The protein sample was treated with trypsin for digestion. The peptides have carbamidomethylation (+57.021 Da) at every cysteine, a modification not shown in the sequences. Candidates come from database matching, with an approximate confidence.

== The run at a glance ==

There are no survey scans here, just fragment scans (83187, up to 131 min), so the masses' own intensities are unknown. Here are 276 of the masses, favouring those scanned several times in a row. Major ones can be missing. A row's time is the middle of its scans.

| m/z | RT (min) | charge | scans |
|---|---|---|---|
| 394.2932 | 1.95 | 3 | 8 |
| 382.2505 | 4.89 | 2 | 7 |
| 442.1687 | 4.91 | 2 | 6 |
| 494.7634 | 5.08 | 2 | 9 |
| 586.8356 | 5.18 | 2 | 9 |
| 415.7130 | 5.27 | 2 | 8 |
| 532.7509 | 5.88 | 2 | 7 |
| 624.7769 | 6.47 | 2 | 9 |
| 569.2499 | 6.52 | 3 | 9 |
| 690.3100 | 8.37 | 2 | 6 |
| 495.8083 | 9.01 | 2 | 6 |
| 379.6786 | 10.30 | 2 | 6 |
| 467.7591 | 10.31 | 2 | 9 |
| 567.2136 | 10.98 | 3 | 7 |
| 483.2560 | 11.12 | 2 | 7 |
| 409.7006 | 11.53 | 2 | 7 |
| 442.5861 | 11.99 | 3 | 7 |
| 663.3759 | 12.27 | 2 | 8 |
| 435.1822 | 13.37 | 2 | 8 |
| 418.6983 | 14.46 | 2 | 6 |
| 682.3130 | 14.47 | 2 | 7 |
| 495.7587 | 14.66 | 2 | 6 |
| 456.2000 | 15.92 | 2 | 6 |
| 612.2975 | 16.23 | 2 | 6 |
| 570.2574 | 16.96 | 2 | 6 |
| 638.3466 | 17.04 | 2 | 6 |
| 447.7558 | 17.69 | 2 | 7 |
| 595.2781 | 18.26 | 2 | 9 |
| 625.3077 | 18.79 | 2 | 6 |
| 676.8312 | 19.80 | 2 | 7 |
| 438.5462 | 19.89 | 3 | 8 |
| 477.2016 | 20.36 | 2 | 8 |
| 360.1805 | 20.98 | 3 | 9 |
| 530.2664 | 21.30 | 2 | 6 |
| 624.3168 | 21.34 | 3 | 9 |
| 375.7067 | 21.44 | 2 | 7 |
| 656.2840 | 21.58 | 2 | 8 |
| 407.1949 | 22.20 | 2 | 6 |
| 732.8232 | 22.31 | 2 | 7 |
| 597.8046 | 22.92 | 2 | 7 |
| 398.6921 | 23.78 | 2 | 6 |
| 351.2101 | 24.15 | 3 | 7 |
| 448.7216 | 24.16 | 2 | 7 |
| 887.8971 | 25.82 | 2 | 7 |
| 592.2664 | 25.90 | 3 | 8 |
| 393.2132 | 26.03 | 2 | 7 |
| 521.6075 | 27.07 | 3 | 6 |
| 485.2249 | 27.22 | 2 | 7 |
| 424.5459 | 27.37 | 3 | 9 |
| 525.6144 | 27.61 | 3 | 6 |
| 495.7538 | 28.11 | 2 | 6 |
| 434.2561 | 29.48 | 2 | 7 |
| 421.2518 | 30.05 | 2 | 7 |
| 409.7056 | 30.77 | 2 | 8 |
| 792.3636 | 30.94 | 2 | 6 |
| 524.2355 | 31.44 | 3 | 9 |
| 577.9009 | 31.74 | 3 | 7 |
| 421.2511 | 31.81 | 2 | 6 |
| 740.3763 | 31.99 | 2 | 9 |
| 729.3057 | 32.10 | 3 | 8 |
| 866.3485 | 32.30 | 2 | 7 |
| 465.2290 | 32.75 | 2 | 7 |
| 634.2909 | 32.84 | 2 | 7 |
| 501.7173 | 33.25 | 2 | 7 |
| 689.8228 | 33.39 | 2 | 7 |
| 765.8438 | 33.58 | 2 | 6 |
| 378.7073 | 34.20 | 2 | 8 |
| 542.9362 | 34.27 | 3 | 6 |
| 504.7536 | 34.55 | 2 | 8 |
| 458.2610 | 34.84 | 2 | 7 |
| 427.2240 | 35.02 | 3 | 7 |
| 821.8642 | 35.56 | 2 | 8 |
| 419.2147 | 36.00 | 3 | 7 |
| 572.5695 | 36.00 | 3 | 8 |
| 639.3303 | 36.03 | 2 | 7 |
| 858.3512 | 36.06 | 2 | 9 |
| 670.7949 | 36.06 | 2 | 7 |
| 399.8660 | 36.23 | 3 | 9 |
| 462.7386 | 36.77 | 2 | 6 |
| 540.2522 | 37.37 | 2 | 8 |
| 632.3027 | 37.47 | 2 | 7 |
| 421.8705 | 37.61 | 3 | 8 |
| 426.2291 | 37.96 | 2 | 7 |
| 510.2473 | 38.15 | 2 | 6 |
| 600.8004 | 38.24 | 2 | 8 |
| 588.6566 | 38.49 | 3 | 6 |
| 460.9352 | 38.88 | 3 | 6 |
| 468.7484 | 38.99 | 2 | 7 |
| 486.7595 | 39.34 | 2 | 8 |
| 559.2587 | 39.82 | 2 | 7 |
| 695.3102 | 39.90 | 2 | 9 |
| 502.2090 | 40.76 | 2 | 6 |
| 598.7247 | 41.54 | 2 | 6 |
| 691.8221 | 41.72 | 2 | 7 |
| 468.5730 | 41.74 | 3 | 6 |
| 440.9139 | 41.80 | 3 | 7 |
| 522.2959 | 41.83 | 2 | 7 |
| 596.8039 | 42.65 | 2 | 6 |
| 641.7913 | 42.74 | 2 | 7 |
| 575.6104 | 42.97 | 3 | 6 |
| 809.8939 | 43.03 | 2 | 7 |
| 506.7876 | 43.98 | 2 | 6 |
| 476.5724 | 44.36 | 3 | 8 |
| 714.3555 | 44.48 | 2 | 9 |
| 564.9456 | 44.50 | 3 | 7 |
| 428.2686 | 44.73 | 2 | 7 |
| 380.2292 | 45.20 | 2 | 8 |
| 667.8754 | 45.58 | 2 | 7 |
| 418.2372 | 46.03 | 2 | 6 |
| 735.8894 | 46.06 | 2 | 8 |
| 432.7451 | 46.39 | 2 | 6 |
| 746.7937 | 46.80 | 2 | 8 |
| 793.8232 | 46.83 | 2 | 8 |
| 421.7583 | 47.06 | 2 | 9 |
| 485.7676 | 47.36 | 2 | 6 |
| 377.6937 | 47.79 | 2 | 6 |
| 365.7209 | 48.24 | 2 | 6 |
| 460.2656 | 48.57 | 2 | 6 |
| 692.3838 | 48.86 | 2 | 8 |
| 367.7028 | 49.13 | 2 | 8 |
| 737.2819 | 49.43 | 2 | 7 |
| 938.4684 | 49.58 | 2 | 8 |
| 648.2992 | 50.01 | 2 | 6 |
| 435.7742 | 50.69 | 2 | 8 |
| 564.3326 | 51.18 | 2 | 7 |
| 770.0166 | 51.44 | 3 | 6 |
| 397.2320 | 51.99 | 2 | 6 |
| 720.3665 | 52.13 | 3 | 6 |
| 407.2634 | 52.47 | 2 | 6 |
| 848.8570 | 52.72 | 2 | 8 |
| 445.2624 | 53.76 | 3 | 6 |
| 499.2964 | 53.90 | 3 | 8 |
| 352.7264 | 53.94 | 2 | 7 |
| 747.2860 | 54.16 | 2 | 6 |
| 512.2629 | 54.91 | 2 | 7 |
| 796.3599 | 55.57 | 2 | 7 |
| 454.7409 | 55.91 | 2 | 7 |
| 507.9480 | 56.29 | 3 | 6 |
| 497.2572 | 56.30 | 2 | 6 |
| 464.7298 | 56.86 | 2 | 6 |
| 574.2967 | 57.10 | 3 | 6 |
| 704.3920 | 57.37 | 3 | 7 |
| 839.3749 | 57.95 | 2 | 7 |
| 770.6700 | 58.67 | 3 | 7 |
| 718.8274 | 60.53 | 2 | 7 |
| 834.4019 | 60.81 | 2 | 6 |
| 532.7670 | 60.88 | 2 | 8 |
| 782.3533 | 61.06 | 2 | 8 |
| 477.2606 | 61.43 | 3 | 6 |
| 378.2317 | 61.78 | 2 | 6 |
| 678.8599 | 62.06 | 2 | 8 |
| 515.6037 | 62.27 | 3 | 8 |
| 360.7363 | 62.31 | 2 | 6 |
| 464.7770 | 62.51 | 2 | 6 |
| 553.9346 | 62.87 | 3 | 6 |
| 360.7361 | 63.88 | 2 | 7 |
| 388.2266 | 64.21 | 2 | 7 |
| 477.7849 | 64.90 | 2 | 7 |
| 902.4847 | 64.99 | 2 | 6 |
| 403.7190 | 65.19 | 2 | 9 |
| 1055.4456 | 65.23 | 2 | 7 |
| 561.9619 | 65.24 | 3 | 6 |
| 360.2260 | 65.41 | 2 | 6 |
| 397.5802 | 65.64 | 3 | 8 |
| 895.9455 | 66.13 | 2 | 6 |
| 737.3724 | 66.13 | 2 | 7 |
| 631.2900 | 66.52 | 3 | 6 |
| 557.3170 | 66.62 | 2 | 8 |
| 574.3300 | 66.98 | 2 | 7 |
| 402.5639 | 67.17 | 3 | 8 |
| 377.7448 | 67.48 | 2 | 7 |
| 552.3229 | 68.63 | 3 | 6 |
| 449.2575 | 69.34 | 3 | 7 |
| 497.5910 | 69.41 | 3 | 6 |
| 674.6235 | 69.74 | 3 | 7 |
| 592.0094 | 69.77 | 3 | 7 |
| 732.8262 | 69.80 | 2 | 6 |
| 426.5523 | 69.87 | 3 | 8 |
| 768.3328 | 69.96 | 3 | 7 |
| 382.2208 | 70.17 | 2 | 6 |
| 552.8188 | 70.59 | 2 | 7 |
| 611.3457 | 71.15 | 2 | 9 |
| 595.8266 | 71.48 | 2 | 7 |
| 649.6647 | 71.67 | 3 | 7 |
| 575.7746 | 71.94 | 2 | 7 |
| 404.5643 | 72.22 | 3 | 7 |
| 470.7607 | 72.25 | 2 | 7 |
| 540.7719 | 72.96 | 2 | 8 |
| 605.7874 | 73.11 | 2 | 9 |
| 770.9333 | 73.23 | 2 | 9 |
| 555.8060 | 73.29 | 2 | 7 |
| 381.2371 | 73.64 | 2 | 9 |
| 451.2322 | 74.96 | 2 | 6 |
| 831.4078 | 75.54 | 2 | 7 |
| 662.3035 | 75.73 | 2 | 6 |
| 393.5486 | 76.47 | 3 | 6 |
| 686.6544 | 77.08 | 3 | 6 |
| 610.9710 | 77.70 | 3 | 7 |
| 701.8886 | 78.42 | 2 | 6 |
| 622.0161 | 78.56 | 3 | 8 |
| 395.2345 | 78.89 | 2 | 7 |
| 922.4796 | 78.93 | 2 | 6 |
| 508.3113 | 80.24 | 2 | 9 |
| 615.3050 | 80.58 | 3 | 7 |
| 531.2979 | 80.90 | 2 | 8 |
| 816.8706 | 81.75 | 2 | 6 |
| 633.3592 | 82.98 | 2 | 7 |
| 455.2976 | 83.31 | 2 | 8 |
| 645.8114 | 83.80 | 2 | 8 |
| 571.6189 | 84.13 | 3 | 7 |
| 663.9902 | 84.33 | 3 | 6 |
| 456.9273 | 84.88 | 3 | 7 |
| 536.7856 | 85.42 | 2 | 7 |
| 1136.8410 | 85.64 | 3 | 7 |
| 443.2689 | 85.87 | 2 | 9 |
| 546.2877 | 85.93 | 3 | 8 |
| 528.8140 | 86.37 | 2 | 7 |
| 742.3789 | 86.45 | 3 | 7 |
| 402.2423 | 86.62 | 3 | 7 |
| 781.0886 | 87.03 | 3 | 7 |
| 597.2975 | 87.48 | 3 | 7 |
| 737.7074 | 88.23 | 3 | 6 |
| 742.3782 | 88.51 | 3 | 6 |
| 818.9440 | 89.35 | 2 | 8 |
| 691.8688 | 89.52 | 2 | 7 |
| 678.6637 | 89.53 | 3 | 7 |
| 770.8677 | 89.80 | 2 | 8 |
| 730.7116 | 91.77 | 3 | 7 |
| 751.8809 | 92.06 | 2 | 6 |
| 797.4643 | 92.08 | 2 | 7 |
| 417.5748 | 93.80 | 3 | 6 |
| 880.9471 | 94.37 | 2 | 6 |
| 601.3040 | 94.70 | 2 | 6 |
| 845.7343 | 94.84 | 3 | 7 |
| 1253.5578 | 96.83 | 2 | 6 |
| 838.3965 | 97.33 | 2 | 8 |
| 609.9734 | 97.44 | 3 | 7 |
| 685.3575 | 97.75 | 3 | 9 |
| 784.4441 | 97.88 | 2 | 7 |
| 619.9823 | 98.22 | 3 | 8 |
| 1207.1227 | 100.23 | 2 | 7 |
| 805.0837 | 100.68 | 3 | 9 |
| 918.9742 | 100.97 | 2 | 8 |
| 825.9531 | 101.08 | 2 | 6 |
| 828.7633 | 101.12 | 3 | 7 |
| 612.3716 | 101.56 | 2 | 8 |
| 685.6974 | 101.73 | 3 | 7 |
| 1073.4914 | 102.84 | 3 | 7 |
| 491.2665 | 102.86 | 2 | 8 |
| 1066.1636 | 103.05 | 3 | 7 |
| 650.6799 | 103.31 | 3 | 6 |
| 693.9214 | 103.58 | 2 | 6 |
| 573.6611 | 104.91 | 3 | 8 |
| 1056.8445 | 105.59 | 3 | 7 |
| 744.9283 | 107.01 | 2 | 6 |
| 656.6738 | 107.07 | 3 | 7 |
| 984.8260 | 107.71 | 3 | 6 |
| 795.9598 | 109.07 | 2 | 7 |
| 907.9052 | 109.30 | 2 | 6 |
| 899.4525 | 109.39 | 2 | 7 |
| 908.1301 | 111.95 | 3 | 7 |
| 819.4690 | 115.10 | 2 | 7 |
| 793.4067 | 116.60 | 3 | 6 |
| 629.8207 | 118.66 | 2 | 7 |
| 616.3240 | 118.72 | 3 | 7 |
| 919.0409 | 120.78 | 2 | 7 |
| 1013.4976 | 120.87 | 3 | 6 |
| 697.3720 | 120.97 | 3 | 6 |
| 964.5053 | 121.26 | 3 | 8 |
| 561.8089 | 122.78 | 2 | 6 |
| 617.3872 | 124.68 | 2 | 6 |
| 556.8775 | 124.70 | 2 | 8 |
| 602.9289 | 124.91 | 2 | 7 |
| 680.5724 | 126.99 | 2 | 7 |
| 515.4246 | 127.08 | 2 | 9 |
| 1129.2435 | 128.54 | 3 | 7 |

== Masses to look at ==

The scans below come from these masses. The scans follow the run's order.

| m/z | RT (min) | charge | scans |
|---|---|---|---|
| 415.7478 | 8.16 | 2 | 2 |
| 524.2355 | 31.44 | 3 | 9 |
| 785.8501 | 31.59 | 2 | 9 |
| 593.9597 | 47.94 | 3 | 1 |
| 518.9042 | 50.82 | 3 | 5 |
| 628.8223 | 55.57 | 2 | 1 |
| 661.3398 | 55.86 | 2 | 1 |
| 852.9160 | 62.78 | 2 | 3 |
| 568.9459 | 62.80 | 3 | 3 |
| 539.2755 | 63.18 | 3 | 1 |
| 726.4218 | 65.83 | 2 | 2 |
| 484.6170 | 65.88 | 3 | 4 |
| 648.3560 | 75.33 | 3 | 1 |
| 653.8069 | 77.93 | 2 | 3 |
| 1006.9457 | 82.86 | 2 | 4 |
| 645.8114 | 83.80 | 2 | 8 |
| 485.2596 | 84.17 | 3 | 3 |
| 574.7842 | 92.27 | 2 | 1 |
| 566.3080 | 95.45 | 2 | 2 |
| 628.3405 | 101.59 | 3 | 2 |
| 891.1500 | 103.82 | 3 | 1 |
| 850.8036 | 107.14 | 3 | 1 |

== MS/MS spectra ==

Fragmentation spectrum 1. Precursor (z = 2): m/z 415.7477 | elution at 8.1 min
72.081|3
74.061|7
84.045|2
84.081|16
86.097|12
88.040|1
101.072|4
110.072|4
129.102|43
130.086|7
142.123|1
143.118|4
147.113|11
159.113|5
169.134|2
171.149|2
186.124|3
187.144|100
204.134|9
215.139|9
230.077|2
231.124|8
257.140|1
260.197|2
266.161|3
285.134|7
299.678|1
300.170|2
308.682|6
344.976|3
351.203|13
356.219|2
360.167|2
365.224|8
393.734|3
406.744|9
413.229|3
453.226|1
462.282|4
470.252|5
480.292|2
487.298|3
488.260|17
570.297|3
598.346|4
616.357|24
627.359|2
Match: TIKHFGK
Reliability: almost certain
Next best: none
Annotation: 74.061 a1, 84.081 immonium K-NH3, 86.097 immonium L/I, 110.072 immonium H, 129.102 y1-H2O, 130.086 y1-NH3, 147.113 y1, 186.124 y2-H2O, 187.144 a2, 204.134 y2, 215.139 b2, 257.140 internal-HF-CO, 266.161 internal-KH, 285.134 internal-HF, 300.170 y5-NH3²⁺, 308.682 y5²⁺, 351.203 y3, 365.224 y6²⁺, 406.744 prec-H2O²⁺, 413.229 internal-KHF, 462.282 b4-H2O, 470.252 y4-H2O, 480.292 b4, 488.260 y4, 616.357 y5, 627.359 b5

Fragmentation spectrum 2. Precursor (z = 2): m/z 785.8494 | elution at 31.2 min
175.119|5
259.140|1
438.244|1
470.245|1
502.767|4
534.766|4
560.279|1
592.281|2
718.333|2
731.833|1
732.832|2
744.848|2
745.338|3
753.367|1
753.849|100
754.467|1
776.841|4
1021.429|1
Match: SGNEDEFRNM[Oxidation]VTR
Reliability: highly likely
Next best: none
Annotation: 175.119 y1, 259.140 y2-NH3, 438.244 y7-CH4SO²⁺, 470.245 y7²⁺, 502.767 y8-CH4SO²⁺, 534.766 y8²⁺, 560.279 y9-CH4SO²⁺, 592.281 y9²⁺, 753.849 prec-CH4SO²⁺, 776.841 prec-H2O²⁺

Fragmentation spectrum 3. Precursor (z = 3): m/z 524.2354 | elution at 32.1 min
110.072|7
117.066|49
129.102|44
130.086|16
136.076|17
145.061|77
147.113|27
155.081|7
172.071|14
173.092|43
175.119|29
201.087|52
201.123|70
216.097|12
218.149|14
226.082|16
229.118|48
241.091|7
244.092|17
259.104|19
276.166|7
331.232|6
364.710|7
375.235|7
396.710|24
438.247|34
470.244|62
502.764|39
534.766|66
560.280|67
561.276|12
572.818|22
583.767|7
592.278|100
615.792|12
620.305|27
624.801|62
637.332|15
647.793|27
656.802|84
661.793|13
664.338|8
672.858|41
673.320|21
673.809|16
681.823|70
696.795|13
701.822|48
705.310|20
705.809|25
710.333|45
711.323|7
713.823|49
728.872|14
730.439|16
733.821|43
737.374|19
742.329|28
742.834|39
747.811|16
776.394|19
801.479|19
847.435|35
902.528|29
The same neutral mass as scan 2, at another charge. The peaks in common include that scan's y1, y7²⁺, y8²⁺ and y9²⁺.
Match: SGNEDEFRNM[Oxidation]VTR
Reliability: almost certain
Next best: none
Annotation: 117.066 a2, 145.061 b2, 175.119 y1, 241.091 b3-H2O, 259.104 b3, 276.166 y2, 364.710 y6-CH4SO²⁺, 375.235 y3, 396.710 y6²⁺, 438.247 y7-CH4SO²⁺, 470.244 y7²⁺, 502.764 y8-CH4SO²⁺, 534.766 y8²⁺, 560.280 y9-CH4SO²⁺, 583.767 y9-NH3²⁺, 592.278 y9²⁺, 624.801 y10-CH4SO²⁺, 647.793 y10-H2O²⁺, 656.802 y10²⁺, 681.823 y11-CH4SO²⁺, 705.310 y11-NH3²⁺, 705.809 y11-NH3²⁺+i, 710.333 y12-CH4SO²⁺, 713.823 y11²⁺, 733.821 y12-NH3²⁺, 742.329 y12²⁺, 742.834 y12²⁺+i

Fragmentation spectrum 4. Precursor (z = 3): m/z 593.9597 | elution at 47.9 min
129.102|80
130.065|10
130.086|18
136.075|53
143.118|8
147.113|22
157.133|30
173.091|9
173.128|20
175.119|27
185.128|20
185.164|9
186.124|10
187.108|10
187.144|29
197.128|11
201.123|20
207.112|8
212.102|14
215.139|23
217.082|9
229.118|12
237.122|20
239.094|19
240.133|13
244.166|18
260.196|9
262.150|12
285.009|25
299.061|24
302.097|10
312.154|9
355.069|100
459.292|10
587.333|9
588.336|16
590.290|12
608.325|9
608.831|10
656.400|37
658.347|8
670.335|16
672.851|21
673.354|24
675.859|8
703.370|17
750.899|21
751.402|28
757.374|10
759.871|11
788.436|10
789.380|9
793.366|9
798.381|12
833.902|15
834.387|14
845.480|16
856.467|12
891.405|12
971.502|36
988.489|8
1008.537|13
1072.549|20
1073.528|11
Match: LADDVEEYGTVESKPK
Reliability: almost certain
Next best: none
Annotation: 129.102 y1-H2O, 130.086 y1-NH3, 136.075 immonium Y, 147.113 y1, 157.133 a2, 185.128 b2, 244.166 y2, 302.097 internal-ADD, 459.292 y4, 588.336 y5, 788.436 y7, 789.380 y14-H2O²⁺, 798.381 y14²⁺, 833.902 y15²⁺, 845.480 y8, 1008.537 y9

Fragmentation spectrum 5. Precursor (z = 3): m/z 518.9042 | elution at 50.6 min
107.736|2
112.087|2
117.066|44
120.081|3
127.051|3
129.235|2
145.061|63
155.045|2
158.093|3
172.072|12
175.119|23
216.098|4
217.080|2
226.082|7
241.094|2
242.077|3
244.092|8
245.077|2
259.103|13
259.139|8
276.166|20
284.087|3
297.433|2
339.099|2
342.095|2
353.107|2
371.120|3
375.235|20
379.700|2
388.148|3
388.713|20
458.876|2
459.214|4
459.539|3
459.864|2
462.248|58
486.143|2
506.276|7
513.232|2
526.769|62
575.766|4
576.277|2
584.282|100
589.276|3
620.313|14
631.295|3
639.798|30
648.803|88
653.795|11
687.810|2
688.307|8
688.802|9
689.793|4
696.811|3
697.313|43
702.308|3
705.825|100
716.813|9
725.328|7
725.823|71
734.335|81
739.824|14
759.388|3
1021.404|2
Against scan 2, this peptide measures about 15.99 Da lighter. Recurring here: that scan's y1. Shifted by that mass, divided by the ion's charge: scan 2's y7²⁺ to 462.248, y8²⁺ to 526.769, y9²⁺ to 584.282.
Match: SGNEDEFRNMVTR
Reliability: almost certain
Next best: none
Annotation: 112.087 immonium R-NH3, 117.066 a2, 120.081 immonium F, 127.051 b2-H2O, 145.061 b2, 158.093 y1-NH3, 172.072 internal-GN, 175.119 y1, 216.098 internal-NE-CO, 217.080 internal-ED-CO, 226.082 internal-NE-H2O, 241.094 b3-H2O, 242.077 b3-NH3, 244.092 internal-NE, 245.077 internal-ED, 259.103 b3, 259.139 y2-NH3, 276.166 y2, 371.120 b4-NH3, 375.235 y3, 388.148 b4, 388.713 y6²⁺, 462.248 y7²⁺, 486.143 b5-NH3, 506.276 y4, 513.232 prec-NH3³⁺, 526.769 y8²⁺, 575.766 y9-NH3²⁺, 584.282 y9²⁺, 620.313 y5, 639.798 y10-H2O²⁺, 648.803 y10²⁺, 697.313 y11-NH3²⁺, 705.825 y11²⁺, 725.328 y12-H2O²⁺, 725.823 y12-NH3²⁺, 734.335 y12²⁺, 759.388 y6-NH3

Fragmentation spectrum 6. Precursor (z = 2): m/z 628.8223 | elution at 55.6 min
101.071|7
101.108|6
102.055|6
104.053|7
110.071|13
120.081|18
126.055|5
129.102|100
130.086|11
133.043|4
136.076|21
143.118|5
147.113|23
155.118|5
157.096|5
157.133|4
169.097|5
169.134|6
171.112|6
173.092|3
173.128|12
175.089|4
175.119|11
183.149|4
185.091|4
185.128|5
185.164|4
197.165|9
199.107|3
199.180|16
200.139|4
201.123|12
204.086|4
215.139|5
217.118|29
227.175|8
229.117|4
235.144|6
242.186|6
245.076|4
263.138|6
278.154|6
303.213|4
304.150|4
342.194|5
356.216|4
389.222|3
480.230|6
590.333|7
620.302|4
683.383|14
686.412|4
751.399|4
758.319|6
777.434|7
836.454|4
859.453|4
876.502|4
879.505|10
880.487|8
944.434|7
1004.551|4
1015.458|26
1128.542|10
Match: KIASVYDMAMK
Reliability: almost certain
Next best: none
Annotation: 101.108 a1, 104.053 immonium M, 129.102 y1-H2O, 130.086 y1-NH3, 136.076 immonium Y, 147.113 y1, 242.186 b2, 278.154 y2, 480.230 y4, 758.319 y6, 1015.458 y9, 1128.542 y10

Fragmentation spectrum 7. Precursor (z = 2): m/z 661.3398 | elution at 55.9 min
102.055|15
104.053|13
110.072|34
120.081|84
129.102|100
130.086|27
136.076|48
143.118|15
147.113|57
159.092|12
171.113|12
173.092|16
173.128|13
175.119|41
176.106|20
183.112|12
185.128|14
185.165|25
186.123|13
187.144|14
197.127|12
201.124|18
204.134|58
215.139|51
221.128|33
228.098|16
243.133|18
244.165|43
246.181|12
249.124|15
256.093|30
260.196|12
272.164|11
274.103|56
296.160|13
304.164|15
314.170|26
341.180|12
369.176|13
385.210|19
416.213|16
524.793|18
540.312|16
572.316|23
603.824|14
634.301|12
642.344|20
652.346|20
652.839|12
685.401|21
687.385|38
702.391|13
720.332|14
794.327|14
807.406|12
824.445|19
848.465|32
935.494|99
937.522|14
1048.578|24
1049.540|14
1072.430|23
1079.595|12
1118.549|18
Match: DGTLSYLRPDGK
Reliability: almost certain
Next best: none
Annotation: 129.102 y1-H2O, 130.086 y1-NH3, 136.076 immonium Y, 147.113 y1, 186.123 y2-H2O, 204.134 y2, 256.093 b3-H2O, 274.103 b3, 369.176 b4-H2O, 416.213 y4, 524.793 y9²⁺, 572.316 y5, 603.824 y11²⁺, 685.401 y6, 848.465 y7, 935.494 y8, 1048.578 y9, 1118.549 b10
Likely also present: EIAAIHPNMVVK/2 at m/z 661.37, with 243.133 b2, 246.181 y2, 314.170 b3, 385.210 b4, 687.385 y6, 824.445 y7

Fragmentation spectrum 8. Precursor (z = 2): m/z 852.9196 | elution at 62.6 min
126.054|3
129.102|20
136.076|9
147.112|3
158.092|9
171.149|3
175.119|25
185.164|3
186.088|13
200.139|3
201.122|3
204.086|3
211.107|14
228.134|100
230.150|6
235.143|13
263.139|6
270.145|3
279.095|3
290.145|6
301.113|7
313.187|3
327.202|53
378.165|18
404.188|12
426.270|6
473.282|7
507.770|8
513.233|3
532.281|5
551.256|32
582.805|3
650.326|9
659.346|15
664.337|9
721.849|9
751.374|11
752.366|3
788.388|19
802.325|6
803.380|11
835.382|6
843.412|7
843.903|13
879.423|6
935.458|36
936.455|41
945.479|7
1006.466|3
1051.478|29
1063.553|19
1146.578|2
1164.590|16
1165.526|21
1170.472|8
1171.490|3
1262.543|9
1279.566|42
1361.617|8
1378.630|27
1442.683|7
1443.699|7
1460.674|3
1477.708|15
Match: VYDYTKFEGEGAAVR
Reliability: almost certain
Next best: none
Annotation: 136.076 immonium Y, 158.092 y1-NH3, 175.119 y1, 235.143 a2, 263.139 b2, 378.165 b3, 473.282 y5, 532.281 y10²⁺, 582.805 y11²⁺, 659.346 y7, 664.337 y12²⁺, 721.849 y13²⁺, 752.366 b6-H2O, 788.388 y8, 803.380 y14²⁺, 843.903 prec-H2O²⁺, 935.458 y9, 936.455 y9+i, 1063.553 y10, 1164.590 y11, 1442.683 y13

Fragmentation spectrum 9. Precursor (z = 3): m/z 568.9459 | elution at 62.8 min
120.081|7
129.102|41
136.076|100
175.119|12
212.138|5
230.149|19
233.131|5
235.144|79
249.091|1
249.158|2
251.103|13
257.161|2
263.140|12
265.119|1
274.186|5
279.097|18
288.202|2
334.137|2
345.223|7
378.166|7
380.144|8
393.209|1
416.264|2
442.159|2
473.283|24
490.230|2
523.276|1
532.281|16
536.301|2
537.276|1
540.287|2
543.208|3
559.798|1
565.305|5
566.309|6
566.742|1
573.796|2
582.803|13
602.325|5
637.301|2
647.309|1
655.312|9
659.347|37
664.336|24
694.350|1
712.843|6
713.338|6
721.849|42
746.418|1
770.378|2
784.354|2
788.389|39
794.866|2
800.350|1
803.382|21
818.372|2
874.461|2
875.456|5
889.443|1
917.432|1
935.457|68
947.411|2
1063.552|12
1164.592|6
Same neutral mass as scan 8, at another charge and at about the same time. Shared peaks include that scan's y9, y10, y10²⁺, y11, y11²⁺, y12²⁺, y13²⁺ and y14²⁺.
Match: VYDYTKFEGEGAAVR
Reliability: almost certain
Next best: none
Annotation: 120.081 immonium F, 136.076 immonium Y, 175.119 y1, 212.138 internal-TK-H2O, 230.149 internal-TK, 235.144 a2, 251.103 internal-YD-CO, 257.161 y2-NH3, 263.140 b2, 265.119 internal-YT, 274.186 y2, 279.097 internal-YD, 334.137 internal-FEG, 345.223 y3, 378.166 b3, 380.144 internal-DYT, 416.264 y4, 442.159 internal-YDY, 473.283 y5, 523.276 y10-H2O²⁺, 532.281 y10²⁺, 543.208 internal-YDYT, 573.796 y11-H2O²⁺, 582.803 y11²⁺, 602.325 y6, 659.347 y7, 664.336 y12²⁺, 712.843 y13-H2O²⁺, 713.338 y13-NH3²⁺, 721.849 y13²⁺, 770.378 b6, 788.389 y8, 794.866 y14-NH3²⁺, 803.382 y14²⁺, 889.443 a7, 917.432 b7, 935.457 y9, 1063.552 y10, 1164.592 y11

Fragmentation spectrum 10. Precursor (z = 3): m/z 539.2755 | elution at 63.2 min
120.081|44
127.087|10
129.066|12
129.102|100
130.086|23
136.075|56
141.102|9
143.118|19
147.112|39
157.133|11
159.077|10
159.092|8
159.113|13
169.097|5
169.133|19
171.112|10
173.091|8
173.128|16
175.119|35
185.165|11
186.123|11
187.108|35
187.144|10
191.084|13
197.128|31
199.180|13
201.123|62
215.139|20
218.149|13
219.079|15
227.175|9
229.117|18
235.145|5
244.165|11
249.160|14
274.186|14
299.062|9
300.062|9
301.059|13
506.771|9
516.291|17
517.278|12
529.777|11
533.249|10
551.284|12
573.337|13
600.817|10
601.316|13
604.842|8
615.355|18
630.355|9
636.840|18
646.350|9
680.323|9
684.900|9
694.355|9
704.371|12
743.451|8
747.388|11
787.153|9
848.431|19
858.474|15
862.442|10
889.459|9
Match: VAWVDDEGKVQVNR isolated at M+1
Reliability: more likely than not
Next best: none
Annotation: 143.118 a2, 159.092 immonium W, 171.112 b2, 175.119 y1, 516.291 y4, 615.355 y5, 743.451 y6

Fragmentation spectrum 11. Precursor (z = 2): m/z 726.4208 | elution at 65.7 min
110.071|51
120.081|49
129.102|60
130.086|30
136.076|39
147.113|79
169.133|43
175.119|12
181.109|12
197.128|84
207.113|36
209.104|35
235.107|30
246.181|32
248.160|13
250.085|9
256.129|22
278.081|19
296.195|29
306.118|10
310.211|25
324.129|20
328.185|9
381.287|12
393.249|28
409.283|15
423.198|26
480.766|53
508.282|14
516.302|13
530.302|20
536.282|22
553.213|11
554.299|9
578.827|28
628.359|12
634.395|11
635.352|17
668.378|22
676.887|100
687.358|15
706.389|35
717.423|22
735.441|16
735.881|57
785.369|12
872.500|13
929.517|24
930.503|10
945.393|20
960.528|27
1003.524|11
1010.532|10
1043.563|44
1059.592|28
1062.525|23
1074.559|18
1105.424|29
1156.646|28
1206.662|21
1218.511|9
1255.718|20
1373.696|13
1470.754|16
Match: VPVLNGHTAAVFVK
Reliability: almost certain
Next best: none
Annotation: 110.071 immonium H, 120.081 immonium F, 129.102 y1-H2O, 130.086 y1-NH3, 147.113 y1, 169.133 a2, 197.128 b2, 246.181 y2, 296.195 b3, 310.211 internal-PVL, 381.287 a4, 393.249 y3, 409.283 b4, 480.766 b10²⁺, 530.302 b11²⁺, 578.827 y11²⁺, 628.359 y12²⁺, 634.395 y6, 668.378 y13-NH3²⁺, 676.887 y13²⁺, 717.423 prec-H2O²⁺, 735.441 y7, 872.500 y8, 929.517 y9, 960.528 b10, 1043.563 y10, 1059.592 b11, 1156.646 y11, 1206.662 b12, 1255.718 y12
Likely also present: HADVIVAPPTLPGRDEPYTK/3 at m/z 726.05, with 209.104 b2, 248.160 y2, 324.129 b3, 423.198 b4, 536.282 b5, 635.352 b6, 706.389 b7, 1062.525 y9, 1373.696 y12, 1470.754 y13

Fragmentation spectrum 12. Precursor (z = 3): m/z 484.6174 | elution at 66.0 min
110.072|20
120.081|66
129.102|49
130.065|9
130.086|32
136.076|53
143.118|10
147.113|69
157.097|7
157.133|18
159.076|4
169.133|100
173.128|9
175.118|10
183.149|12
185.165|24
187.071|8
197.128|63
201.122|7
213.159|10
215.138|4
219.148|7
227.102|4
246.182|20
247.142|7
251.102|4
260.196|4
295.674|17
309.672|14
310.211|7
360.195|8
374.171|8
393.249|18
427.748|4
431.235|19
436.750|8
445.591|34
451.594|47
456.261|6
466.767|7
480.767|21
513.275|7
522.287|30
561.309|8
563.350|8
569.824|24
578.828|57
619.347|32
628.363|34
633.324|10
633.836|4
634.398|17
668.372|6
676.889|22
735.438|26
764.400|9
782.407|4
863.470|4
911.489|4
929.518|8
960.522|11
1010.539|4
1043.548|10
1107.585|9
Same neutral mass as scan 11, at another charge and at about the same time. Recurring here: scan 11's y3, y6, y7, y9, y10, y11²⁺, y12²⁺ and y13²⁺.
Match: VPVLNGHTAAVFVK
Reliability: almost certain
Next best: none
Annotation: 110.072 immonium H, 120.081 immonium F, 129.102 y1-H2O, 130.086 y1-NH3, 147.113 y1, 169.133 a2, 185.165 internal-VL-CO, 197.128 b2, 213.159 internal-VL, 219.148 internal-VF-CO, 246.182 y2, 247.142 internal-VF, 310.211 internal-PVL, 393.249 y3, 427.748 y8-H2O²⁺, 436.750 y8²⁺, 451.594 y13³⁺, 456.261 y9-H2O²⁺, 480.767 b10²⁺, 513.275 y10-H2O²⁺, 522.287 y10²⁺, 563.350 y5, 569.824 y11-H2O²⁺, 578.828 y11²⁺, 619.347 y12-H2O²⁺, 628.363 y12²⁺, 634.398 y6, 668.372 y13-NH3²⁺, 676.889 y13²⁺, 735.438 y7, 929.518 y9, 960.522 b10, 1043.548 y10

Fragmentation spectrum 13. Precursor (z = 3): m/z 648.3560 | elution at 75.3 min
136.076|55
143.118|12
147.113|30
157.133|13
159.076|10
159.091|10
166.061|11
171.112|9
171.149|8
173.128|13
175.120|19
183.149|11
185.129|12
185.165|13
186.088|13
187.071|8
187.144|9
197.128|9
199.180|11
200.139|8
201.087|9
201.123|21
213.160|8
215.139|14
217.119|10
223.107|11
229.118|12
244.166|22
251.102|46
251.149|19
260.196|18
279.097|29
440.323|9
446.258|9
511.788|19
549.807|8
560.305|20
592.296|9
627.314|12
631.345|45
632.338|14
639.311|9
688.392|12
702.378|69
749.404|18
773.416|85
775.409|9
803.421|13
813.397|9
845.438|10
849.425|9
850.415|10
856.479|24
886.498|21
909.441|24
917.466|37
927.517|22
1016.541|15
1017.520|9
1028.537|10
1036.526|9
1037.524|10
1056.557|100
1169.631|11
Match: KIVVETADAEIAAANADIK isolated at M+1
Reliability: almost certain
Next best: none
Annotation: 147.113 y1, 157.133 internal-IA-CO, 159.076 internal-AD-CO, 185.129 internal-IA, 185.165 internal-IV-CO, 186.088 internal-AN, 187.071 internal-AD, 201.087 internal-AE, 201.123 internal-VE-CO, 213.160 internal-IV, 229.118 internal-VE, 260.196 y2, 440.323 b4, 446.258 y4, 560.305 y5, 592.296 y12-H2O²⁺, 631.345 y6, 702.378 y7, 773.416 y8, 775.409 b16-H2O²⁺, 856.479 b8, 886.498 y9, 927.517 b9, 1056.557 b10, 1169.631 b11

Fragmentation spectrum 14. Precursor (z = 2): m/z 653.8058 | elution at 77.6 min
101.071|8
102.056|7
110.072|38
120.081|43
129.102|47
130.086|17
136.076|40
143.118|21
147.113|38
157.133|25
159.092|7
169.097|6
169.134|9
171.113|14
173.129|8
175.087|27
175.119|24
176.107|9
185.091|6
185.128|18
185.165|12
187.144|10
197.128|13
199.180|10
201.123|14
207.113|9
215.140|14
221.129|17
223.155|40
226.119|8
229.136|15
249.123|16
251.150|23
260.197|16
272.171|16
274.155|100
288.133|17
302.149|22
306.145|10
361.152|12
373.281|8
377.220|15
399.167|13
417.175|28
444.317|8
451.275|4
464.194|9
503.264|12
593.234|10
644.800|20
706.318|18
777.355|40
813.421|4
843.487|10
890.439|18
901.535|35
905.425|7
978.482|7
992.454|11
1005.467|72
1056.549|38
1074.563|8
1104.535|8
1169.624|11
Match: W[Oxidation]VDIALECER
Reliability: highly likely
Next best: none
Annotation: 102.056 immonium E, 159.092 immonium W, 175.087 a1, 175.119 y1, 274.155 a2, 302.149 b2, 399.167 b3-H2O, 417.175 b3, 464.194 y3, 593.234 y4, 644.800 prec-H2O²⁺, 706.318 y5, 777.355 y6, 890.439 y7, 1005.467 y8, 1104.535 y9

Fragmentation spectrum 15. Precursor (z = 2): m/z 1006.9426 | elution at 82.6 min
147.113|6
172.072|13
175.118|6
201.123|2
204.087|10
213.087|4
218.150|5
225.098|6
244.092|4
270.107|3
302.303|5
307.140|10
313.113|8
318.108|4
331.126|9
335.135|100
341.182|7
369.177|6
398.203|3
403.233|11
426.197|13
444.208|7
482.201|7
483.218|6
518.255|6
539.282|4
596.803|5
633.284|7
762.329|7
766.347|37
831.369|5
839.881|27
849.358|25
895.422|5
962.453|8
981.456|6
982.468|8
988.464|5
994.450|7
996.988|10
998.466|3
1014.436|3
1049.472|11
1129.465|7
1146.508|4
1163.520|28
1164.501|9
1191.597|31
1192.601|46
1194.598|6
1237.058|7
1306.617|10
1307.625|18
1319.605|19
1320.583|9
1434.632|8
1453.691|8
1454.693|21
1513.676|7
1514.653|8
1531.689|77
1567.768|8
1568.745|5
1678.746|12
Match: NGYFPDGVNSLSEDDGQAK
Reliability: almost certain
Next best: none
Annotation: 147.113 y1, 172.072 b2, 201.123 y2-NH3, 213.087 internal-PD, 218.150 y2, 270.107 internal-PDG, 307.140 a3, 318.108 b3-NH3, 335.135 b3, 369.177 internal-PDGV, 403.233 y4, 482.201 b4, 483.218 internal-PDGVN, 518.255 y5, 633.284 y6, 762.329 y7, 766.347 y15²⁺, 831.369 y16-NH3²⁺, 839.881 y16²⁺, 849.358 y8, 1049.472 y10, 1163.520 y11, 1319.605 y13, 1434.632 y14, 1513.676 y15-H2O, 1514.653 y15-NH3, 1531.689 y15, 1678.746 y16

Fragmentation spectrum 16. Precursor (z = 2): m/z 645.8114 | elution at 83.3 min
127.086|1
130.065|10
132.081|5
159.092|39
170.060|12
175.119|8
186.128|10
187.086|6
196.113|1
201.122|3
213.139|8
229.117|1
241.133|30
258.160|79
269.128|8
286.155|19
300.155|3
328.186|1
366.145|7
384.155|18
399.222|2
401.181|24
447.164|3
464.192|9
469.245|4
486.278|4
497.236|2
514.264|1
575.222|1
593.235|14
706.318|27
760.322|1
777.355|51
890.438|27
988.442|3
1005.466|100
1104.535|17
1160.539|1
Compared with scan 14, the neutral mass is about 15.99 Da lighter. Recurring here: that scan's y1, y3, y4, y5, y6, y7, y8 and y9. Shifted by that mass: scan 14's b2 to 286.155, b3 to 401.181.
Match: WVDIALECER
Reliability: almost certain
Next best: none
Annotation: 159.092 immonium W, 175.119 y1, 201.122 internal-DI-CO, 229.117 internal-DI, 258.160 a2, 286.155 b2, 300.155 internal-DIA, 328.186 internal-VDI, 399.222 internal-VDIA, 401.181 b3, 447.164 y3-NH3, 464.192 y3, 514.264 b4, 575.222 y4-H2O, 593.235 y4, 706.318 y5, 760.322 y6-NH3, 777.355 y6, 890.438 y7, 988.442 y8-NH3, 1005.466 y8, 1104.535 y9

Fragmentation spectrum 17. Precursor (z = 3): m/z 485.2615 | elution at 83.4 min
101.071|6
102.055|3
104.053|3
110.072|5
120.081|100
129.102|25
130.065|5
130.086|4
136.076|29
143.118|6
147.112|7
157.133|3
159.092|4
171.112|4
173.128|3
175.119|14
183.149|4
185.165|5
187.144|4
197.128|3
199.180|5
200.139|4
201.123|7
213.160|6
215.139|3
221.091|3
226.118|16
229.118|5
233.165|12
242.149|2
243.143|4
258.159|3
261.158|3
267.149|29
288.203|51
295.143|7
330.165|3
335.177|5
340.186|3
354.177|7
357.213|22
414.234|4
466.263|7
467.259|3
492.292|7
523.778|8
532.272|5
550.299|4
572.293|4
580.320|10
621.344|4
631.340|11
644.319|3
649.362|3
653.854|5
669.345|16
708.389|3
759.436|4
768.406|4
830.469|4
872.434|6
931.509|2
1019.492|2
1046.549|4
Match: FFIDTAKVEDIR
Reliability: almost certain
Next best: none
Annotation: 102.055 immonium E, 120.081 immonium F, 175.119 y1, 200.139 internal-AK, 201.123 internal-ID-CO, 229.118 internal-ID, 233.165 internal-FI-CO, 261.158 internal-FI, 267.149 a2, 288.203 y2, 295.143 b2, 330.165 internal-IDT, 357.213 internal-KVE, 466.263 y8²⁺, 523.778 y9²⁺, 532.272 y4, 580.320 y10²⁺, 631.340 y5, 653.854 y11²⁺, 759.436 y6, 830.469 y7, 1046.549 y9

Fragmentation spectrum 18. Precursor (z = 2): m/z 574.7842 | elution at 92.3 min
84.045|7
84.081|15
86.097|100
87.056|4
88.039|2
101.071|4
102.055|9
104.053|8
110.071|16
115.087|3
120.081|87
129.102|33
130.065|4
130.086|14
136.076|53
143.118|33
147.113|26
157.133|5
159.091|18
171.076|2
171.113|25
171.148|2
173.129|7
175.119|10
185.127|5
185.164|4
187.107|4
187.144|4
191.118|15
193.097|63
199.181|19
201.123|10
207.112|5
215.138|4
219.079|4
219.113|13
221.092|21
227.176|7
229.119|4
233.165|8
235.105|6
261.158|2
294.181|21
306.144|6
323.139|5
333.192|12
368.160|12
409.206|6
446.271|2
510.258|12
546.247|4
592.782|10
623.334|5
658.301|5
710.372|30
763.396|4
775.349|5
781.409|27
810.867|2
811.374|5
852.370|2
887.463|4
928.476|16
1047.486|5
Match: GYFASITDFK
Reliability: almost certain
Next best: none
Annotation: 84.081 immonium K-NH3, 86.097 immonium L/I, 88.039 immonium D, 120.081 immonium F, 129.102 y1-H2O, 130.086 y1-NH3, 136.076 immonium Y, 147.113 y1, 173.129 internal-SI-CO, 187.144 internal-IT-CO, 191.118 internal-FA-CO, 193.097 a2, 201.123 internal-SI, 215.138 internal-IT, 219.113 internal-FA, 221.092 b2, 294.181 y2, 306.144 internal-FAS, 368.160 b3, 409.206 y3, 510.258 y4, 623.334 y5, 710.372 y6, 763.396 y7-H2O, 781.409 y7, 928.476 y8

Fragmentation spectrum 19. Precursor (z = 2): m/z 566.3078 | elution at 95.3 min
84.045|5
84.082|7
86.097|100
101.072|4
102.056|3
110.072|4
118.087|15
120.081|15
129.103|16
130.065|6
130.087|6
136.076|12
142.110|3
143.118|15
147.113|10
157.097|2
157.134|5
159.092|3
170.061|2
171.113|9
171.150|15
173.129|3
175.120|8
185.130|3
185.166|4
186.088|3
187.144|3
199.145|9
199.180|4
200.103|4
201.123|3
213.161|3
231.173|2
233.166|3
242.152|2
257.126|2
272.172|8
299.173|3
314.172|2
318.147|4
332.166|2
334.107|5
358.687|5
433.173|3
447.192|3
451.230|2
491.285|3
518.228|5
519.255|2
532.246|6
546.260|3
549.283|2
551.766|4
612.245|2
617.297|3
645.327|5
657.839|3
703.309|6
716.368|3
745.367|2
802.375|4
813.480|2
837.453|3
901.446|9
Match: VVDAM[Oxidation]IAQGIV
Reliability: almost certain
Next best: none
Annotation: 84.045 immonium Q-NH3, 86.097 immonium L/I, 101.072 immonium Q, 118.087 y1, 143.118 internal-GI-CO, 157.134 internal-IA-CO, 171.113 internal-GI, 171.150 a2, 185.130 internal-IA, 186.088 internal-QG, 199.145 b2, 200.103 internal-AQ, 213.161 y2-H2O, 231.173 y2, 257.126 internal-AQG, 299.173 internal-QGI, 314.172 b3, 332.166 internal-AM[Oxidation]I, 334.107 internal-DAM[Oxidation], 447.192 internal-DAM[Oxidation]I, 532.246 b5, 645.327 b6, 716.368 b7, 837.453 b9-CH4SO, 901.446 b9

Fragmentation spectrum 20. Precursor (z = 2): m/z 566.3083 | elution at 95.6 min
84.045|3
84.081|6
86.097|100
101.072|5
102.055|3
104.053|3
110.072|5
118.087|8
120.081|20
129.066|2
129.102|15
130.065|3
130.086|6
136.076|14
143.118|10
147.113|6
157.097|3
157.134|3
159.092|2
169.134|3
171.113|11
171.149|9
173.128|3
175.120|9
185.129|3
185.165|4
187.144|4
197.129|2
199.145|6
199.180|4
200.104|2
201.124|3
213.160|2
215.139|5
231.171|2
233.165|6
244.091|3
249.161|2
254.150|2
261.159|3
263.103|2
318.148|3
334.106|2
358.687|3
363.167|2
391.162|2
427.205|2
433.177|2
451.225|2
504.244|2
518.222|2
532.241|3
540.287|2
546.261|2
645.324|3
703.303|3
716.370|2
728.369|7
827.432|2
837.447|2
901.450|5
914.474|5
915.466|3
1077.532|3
Same precursor as scan 19 and at about the same time. The peaks in common include that scan's b2, b5, b6, b7, b9, y1 and y2.
Match: VVDAM[Oxidation]IAQGIV
Reliability: almost certain
Next best: none
Annotation: 84.045 immonium Q-NH3, 86.097 immonium L/I, 101.072 immonium Q, 104.053 immonium M, 118.087 y1, 171.149 a2, 199.145 b2, 213.160 y2-H2O, 231.171 y2, 334.106 internal-DAM[Oxidation], 433.177 internal-VDAM[Oxidation], 532.241 b5, 645.324 b6, 716.370 b7, 837.447 b9-CH4SO, 901.450 b9, 915.466 y9-H2O
Likely also present: IGADFLYSVSTLHDR/3 at m/z 565.29, with 171.113 b2, 175.120 y1, 427.205 y3, 504.244 b5, 540.287 y4, 728.369 y6, 914.474 y8, 1077.532 y9

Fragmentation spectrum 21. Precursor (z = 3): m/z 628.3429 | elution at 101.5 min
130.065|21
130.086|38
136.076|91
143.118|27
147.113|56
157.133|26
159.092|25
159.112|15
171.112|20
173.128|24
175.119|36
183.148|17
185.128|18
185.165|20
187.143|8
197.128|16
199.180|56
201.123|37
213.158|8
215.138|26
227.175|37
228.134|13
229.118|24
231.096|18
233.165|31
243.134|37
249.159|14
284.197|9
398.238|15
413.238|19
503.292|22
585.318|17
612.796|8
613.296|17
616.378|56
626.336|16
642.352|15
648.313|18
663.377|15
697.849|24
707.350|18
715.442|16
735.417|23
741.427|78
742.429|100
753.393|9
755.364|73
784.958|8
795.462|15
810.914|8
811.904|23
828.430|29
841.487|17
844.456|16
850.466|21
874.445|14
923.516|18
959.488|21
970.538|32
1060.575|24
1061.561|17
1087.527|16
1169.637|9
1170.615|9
Match: DRVLASWMGAHAVDLLK isolated at M+1
Reliability: almost certain
Next best: none
Annotation: 130.086 y1-NH3, 147.113 y1, 159.092 immonium W, 187.143 y3²⁺, 284.197 internal-VLA, 398.238 y7²⁺, 612.796 b11²⁺, 613.296 b11²⁺+i, 642.352 b6, 648.313 b12²⁺, 697.849 b13²⁺, 755.364 b14²⁺, 795.462 y7, 811.904 b15²⁺, 828.430 b7, 923.516 y9, 1087.527 b10

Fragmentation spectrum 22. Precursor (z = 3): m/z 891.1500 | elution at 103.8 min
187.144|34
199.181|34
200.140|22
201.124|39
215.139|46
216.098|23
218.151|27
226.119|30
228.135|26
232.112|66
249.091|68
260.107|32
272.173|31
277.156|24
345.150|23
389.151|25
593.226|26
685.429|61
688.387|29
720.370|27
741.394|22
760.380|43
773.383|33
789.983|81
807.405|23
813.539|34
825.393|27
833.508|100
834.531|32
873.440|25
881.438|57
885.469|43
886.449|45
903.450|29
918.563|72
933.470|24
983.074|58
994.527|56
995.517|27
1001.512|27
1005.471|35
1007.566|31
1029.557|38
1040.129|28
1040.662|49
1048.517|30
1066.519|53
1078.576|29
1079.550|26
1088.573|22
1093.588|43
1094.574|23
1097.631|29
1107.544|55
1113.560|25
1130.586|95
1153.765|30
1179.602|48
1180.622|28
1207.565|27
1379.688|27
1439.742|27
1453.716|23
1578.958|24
Match: M[Oxidation]TTQDLEGISPQSLINIKPVTAAVK isolated at M+1
Reliability: highly likely
Next best: none
Annotation: 249.091 b2, 593.226 b5, 685.429 y7, 789.983 y15²⁺, 813.539 y8, 833.508 y16²⁺, 918.563 y18²⁺, 983.074 y19²⁺, 1005.471 b9, 1040.662 y10, 1453.716 b14-CH4SO, 1578.958 y15

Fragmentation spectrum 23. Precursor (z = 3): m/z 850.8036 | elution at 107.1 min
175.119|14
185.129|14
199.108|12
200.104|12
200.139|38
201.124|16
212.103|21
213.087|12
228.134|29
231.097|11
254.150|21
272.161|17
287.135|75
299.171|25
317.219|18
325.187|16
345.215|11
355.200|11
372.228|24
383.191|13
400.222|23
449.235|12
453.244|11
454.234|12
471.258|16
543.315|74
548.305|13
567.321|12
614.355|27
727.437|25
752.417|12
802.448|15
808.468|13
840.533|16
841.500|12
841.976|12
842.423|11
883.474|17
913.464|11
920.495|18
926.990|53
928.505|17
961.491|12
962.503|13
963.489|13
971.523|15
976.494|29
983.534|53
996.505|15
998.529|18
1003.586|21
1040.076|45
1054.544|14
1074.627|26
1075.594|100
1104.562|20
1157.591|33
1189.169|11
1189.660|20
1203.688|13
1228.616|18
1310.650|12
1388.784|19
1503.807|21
Match: TANIALISYVDGEKAYILAPEGLK isolated at M+1
Reliability: almost certain
Next best: none
Annotation: 185.129 internal-IA, 200.139 internal-KA, 201.124 internal-IS, 228.134 internal-NI, 272.161 y5²⁺, 287.135 b3, 299.171 y6-NH3²⁺, 317.219 y3, 372.228 a4, 383.191 b4-NH3, 400.222 b4, 453.244 b5-H2O, 454.234 b5-NH3, 471.258 b5, 543.315 y5, 567.321 b6-NH3, 614.355 y6, 727.437 y7, 752.417 y14²⁺, 840.533 y8, 883.474 y16²⁺, 926.990 y17²⁺, 983.534 y18²⁺, 1003.586 y9, 1040.076 y19²⁺, 1074.627 y10, 1075.594 y20²⁺, 1189.169 y22²⁺, 1189.660 y22²⁺+i, 1388.784 y13, 1503.807 y14

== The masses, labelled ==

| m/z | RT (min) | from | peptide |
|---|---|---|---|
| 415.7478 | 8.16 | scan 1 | TIKHFGK |
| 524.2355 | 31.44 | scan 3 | SGNEDEFRNM[Oxidation]VTR |
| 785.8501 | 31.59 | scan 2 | SGNEDEFRNM[Oxidation]VTR |
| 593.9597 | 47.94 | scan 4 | LADDVEEYGTVESKPK |
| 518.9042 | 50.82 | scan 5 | SGNEDEFRNMVTR |
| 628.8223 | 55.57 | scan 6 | KIASVYDMAMK |
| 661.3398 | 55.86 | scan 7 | DGTLSYLRPDGK |
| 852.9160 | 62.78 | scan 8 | VYDYTKFEGEGAAVR |
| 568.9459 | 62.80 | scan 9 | VYDYTKFEGEGAAVR |
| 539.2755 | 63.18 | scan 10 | VAWVDDEGKVQVNR isolated at M+1 (uncertain) |
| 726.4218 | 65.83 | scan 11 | VPVLNGHTAAVFVK |
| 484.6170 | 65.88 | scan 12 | VPVLNGHTAAVFVK |
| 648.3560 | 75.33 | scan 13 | KIVVETADAEIAAANADIK isolated at M+1 |
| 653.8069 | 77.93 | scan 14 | W[Oxidation]VDIALECER |
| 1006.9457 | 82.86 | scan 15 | NGYFPDGVNSLSEDDGQAK |
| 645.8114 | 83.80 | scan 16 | WVDIALECER |
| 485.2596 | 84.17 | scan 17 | FFIDTAKVEDIR |
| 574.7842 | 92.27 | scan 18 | GYFASITDFK |
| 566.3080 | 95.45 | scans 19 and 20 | VVDAM[Oxidation]IAQGIV |
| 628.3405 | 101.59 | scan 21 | DRVLASWMGAHAVDLLK isolated at M+1 |
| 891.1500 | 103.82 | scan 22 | M[Oxidation]TTQDLEGISPQSLINIKPVTAAVK isolated at M+1 |
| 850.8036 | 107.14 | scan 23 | TANIALISYVDGEKAYILAPEGLK isolated at M+1 |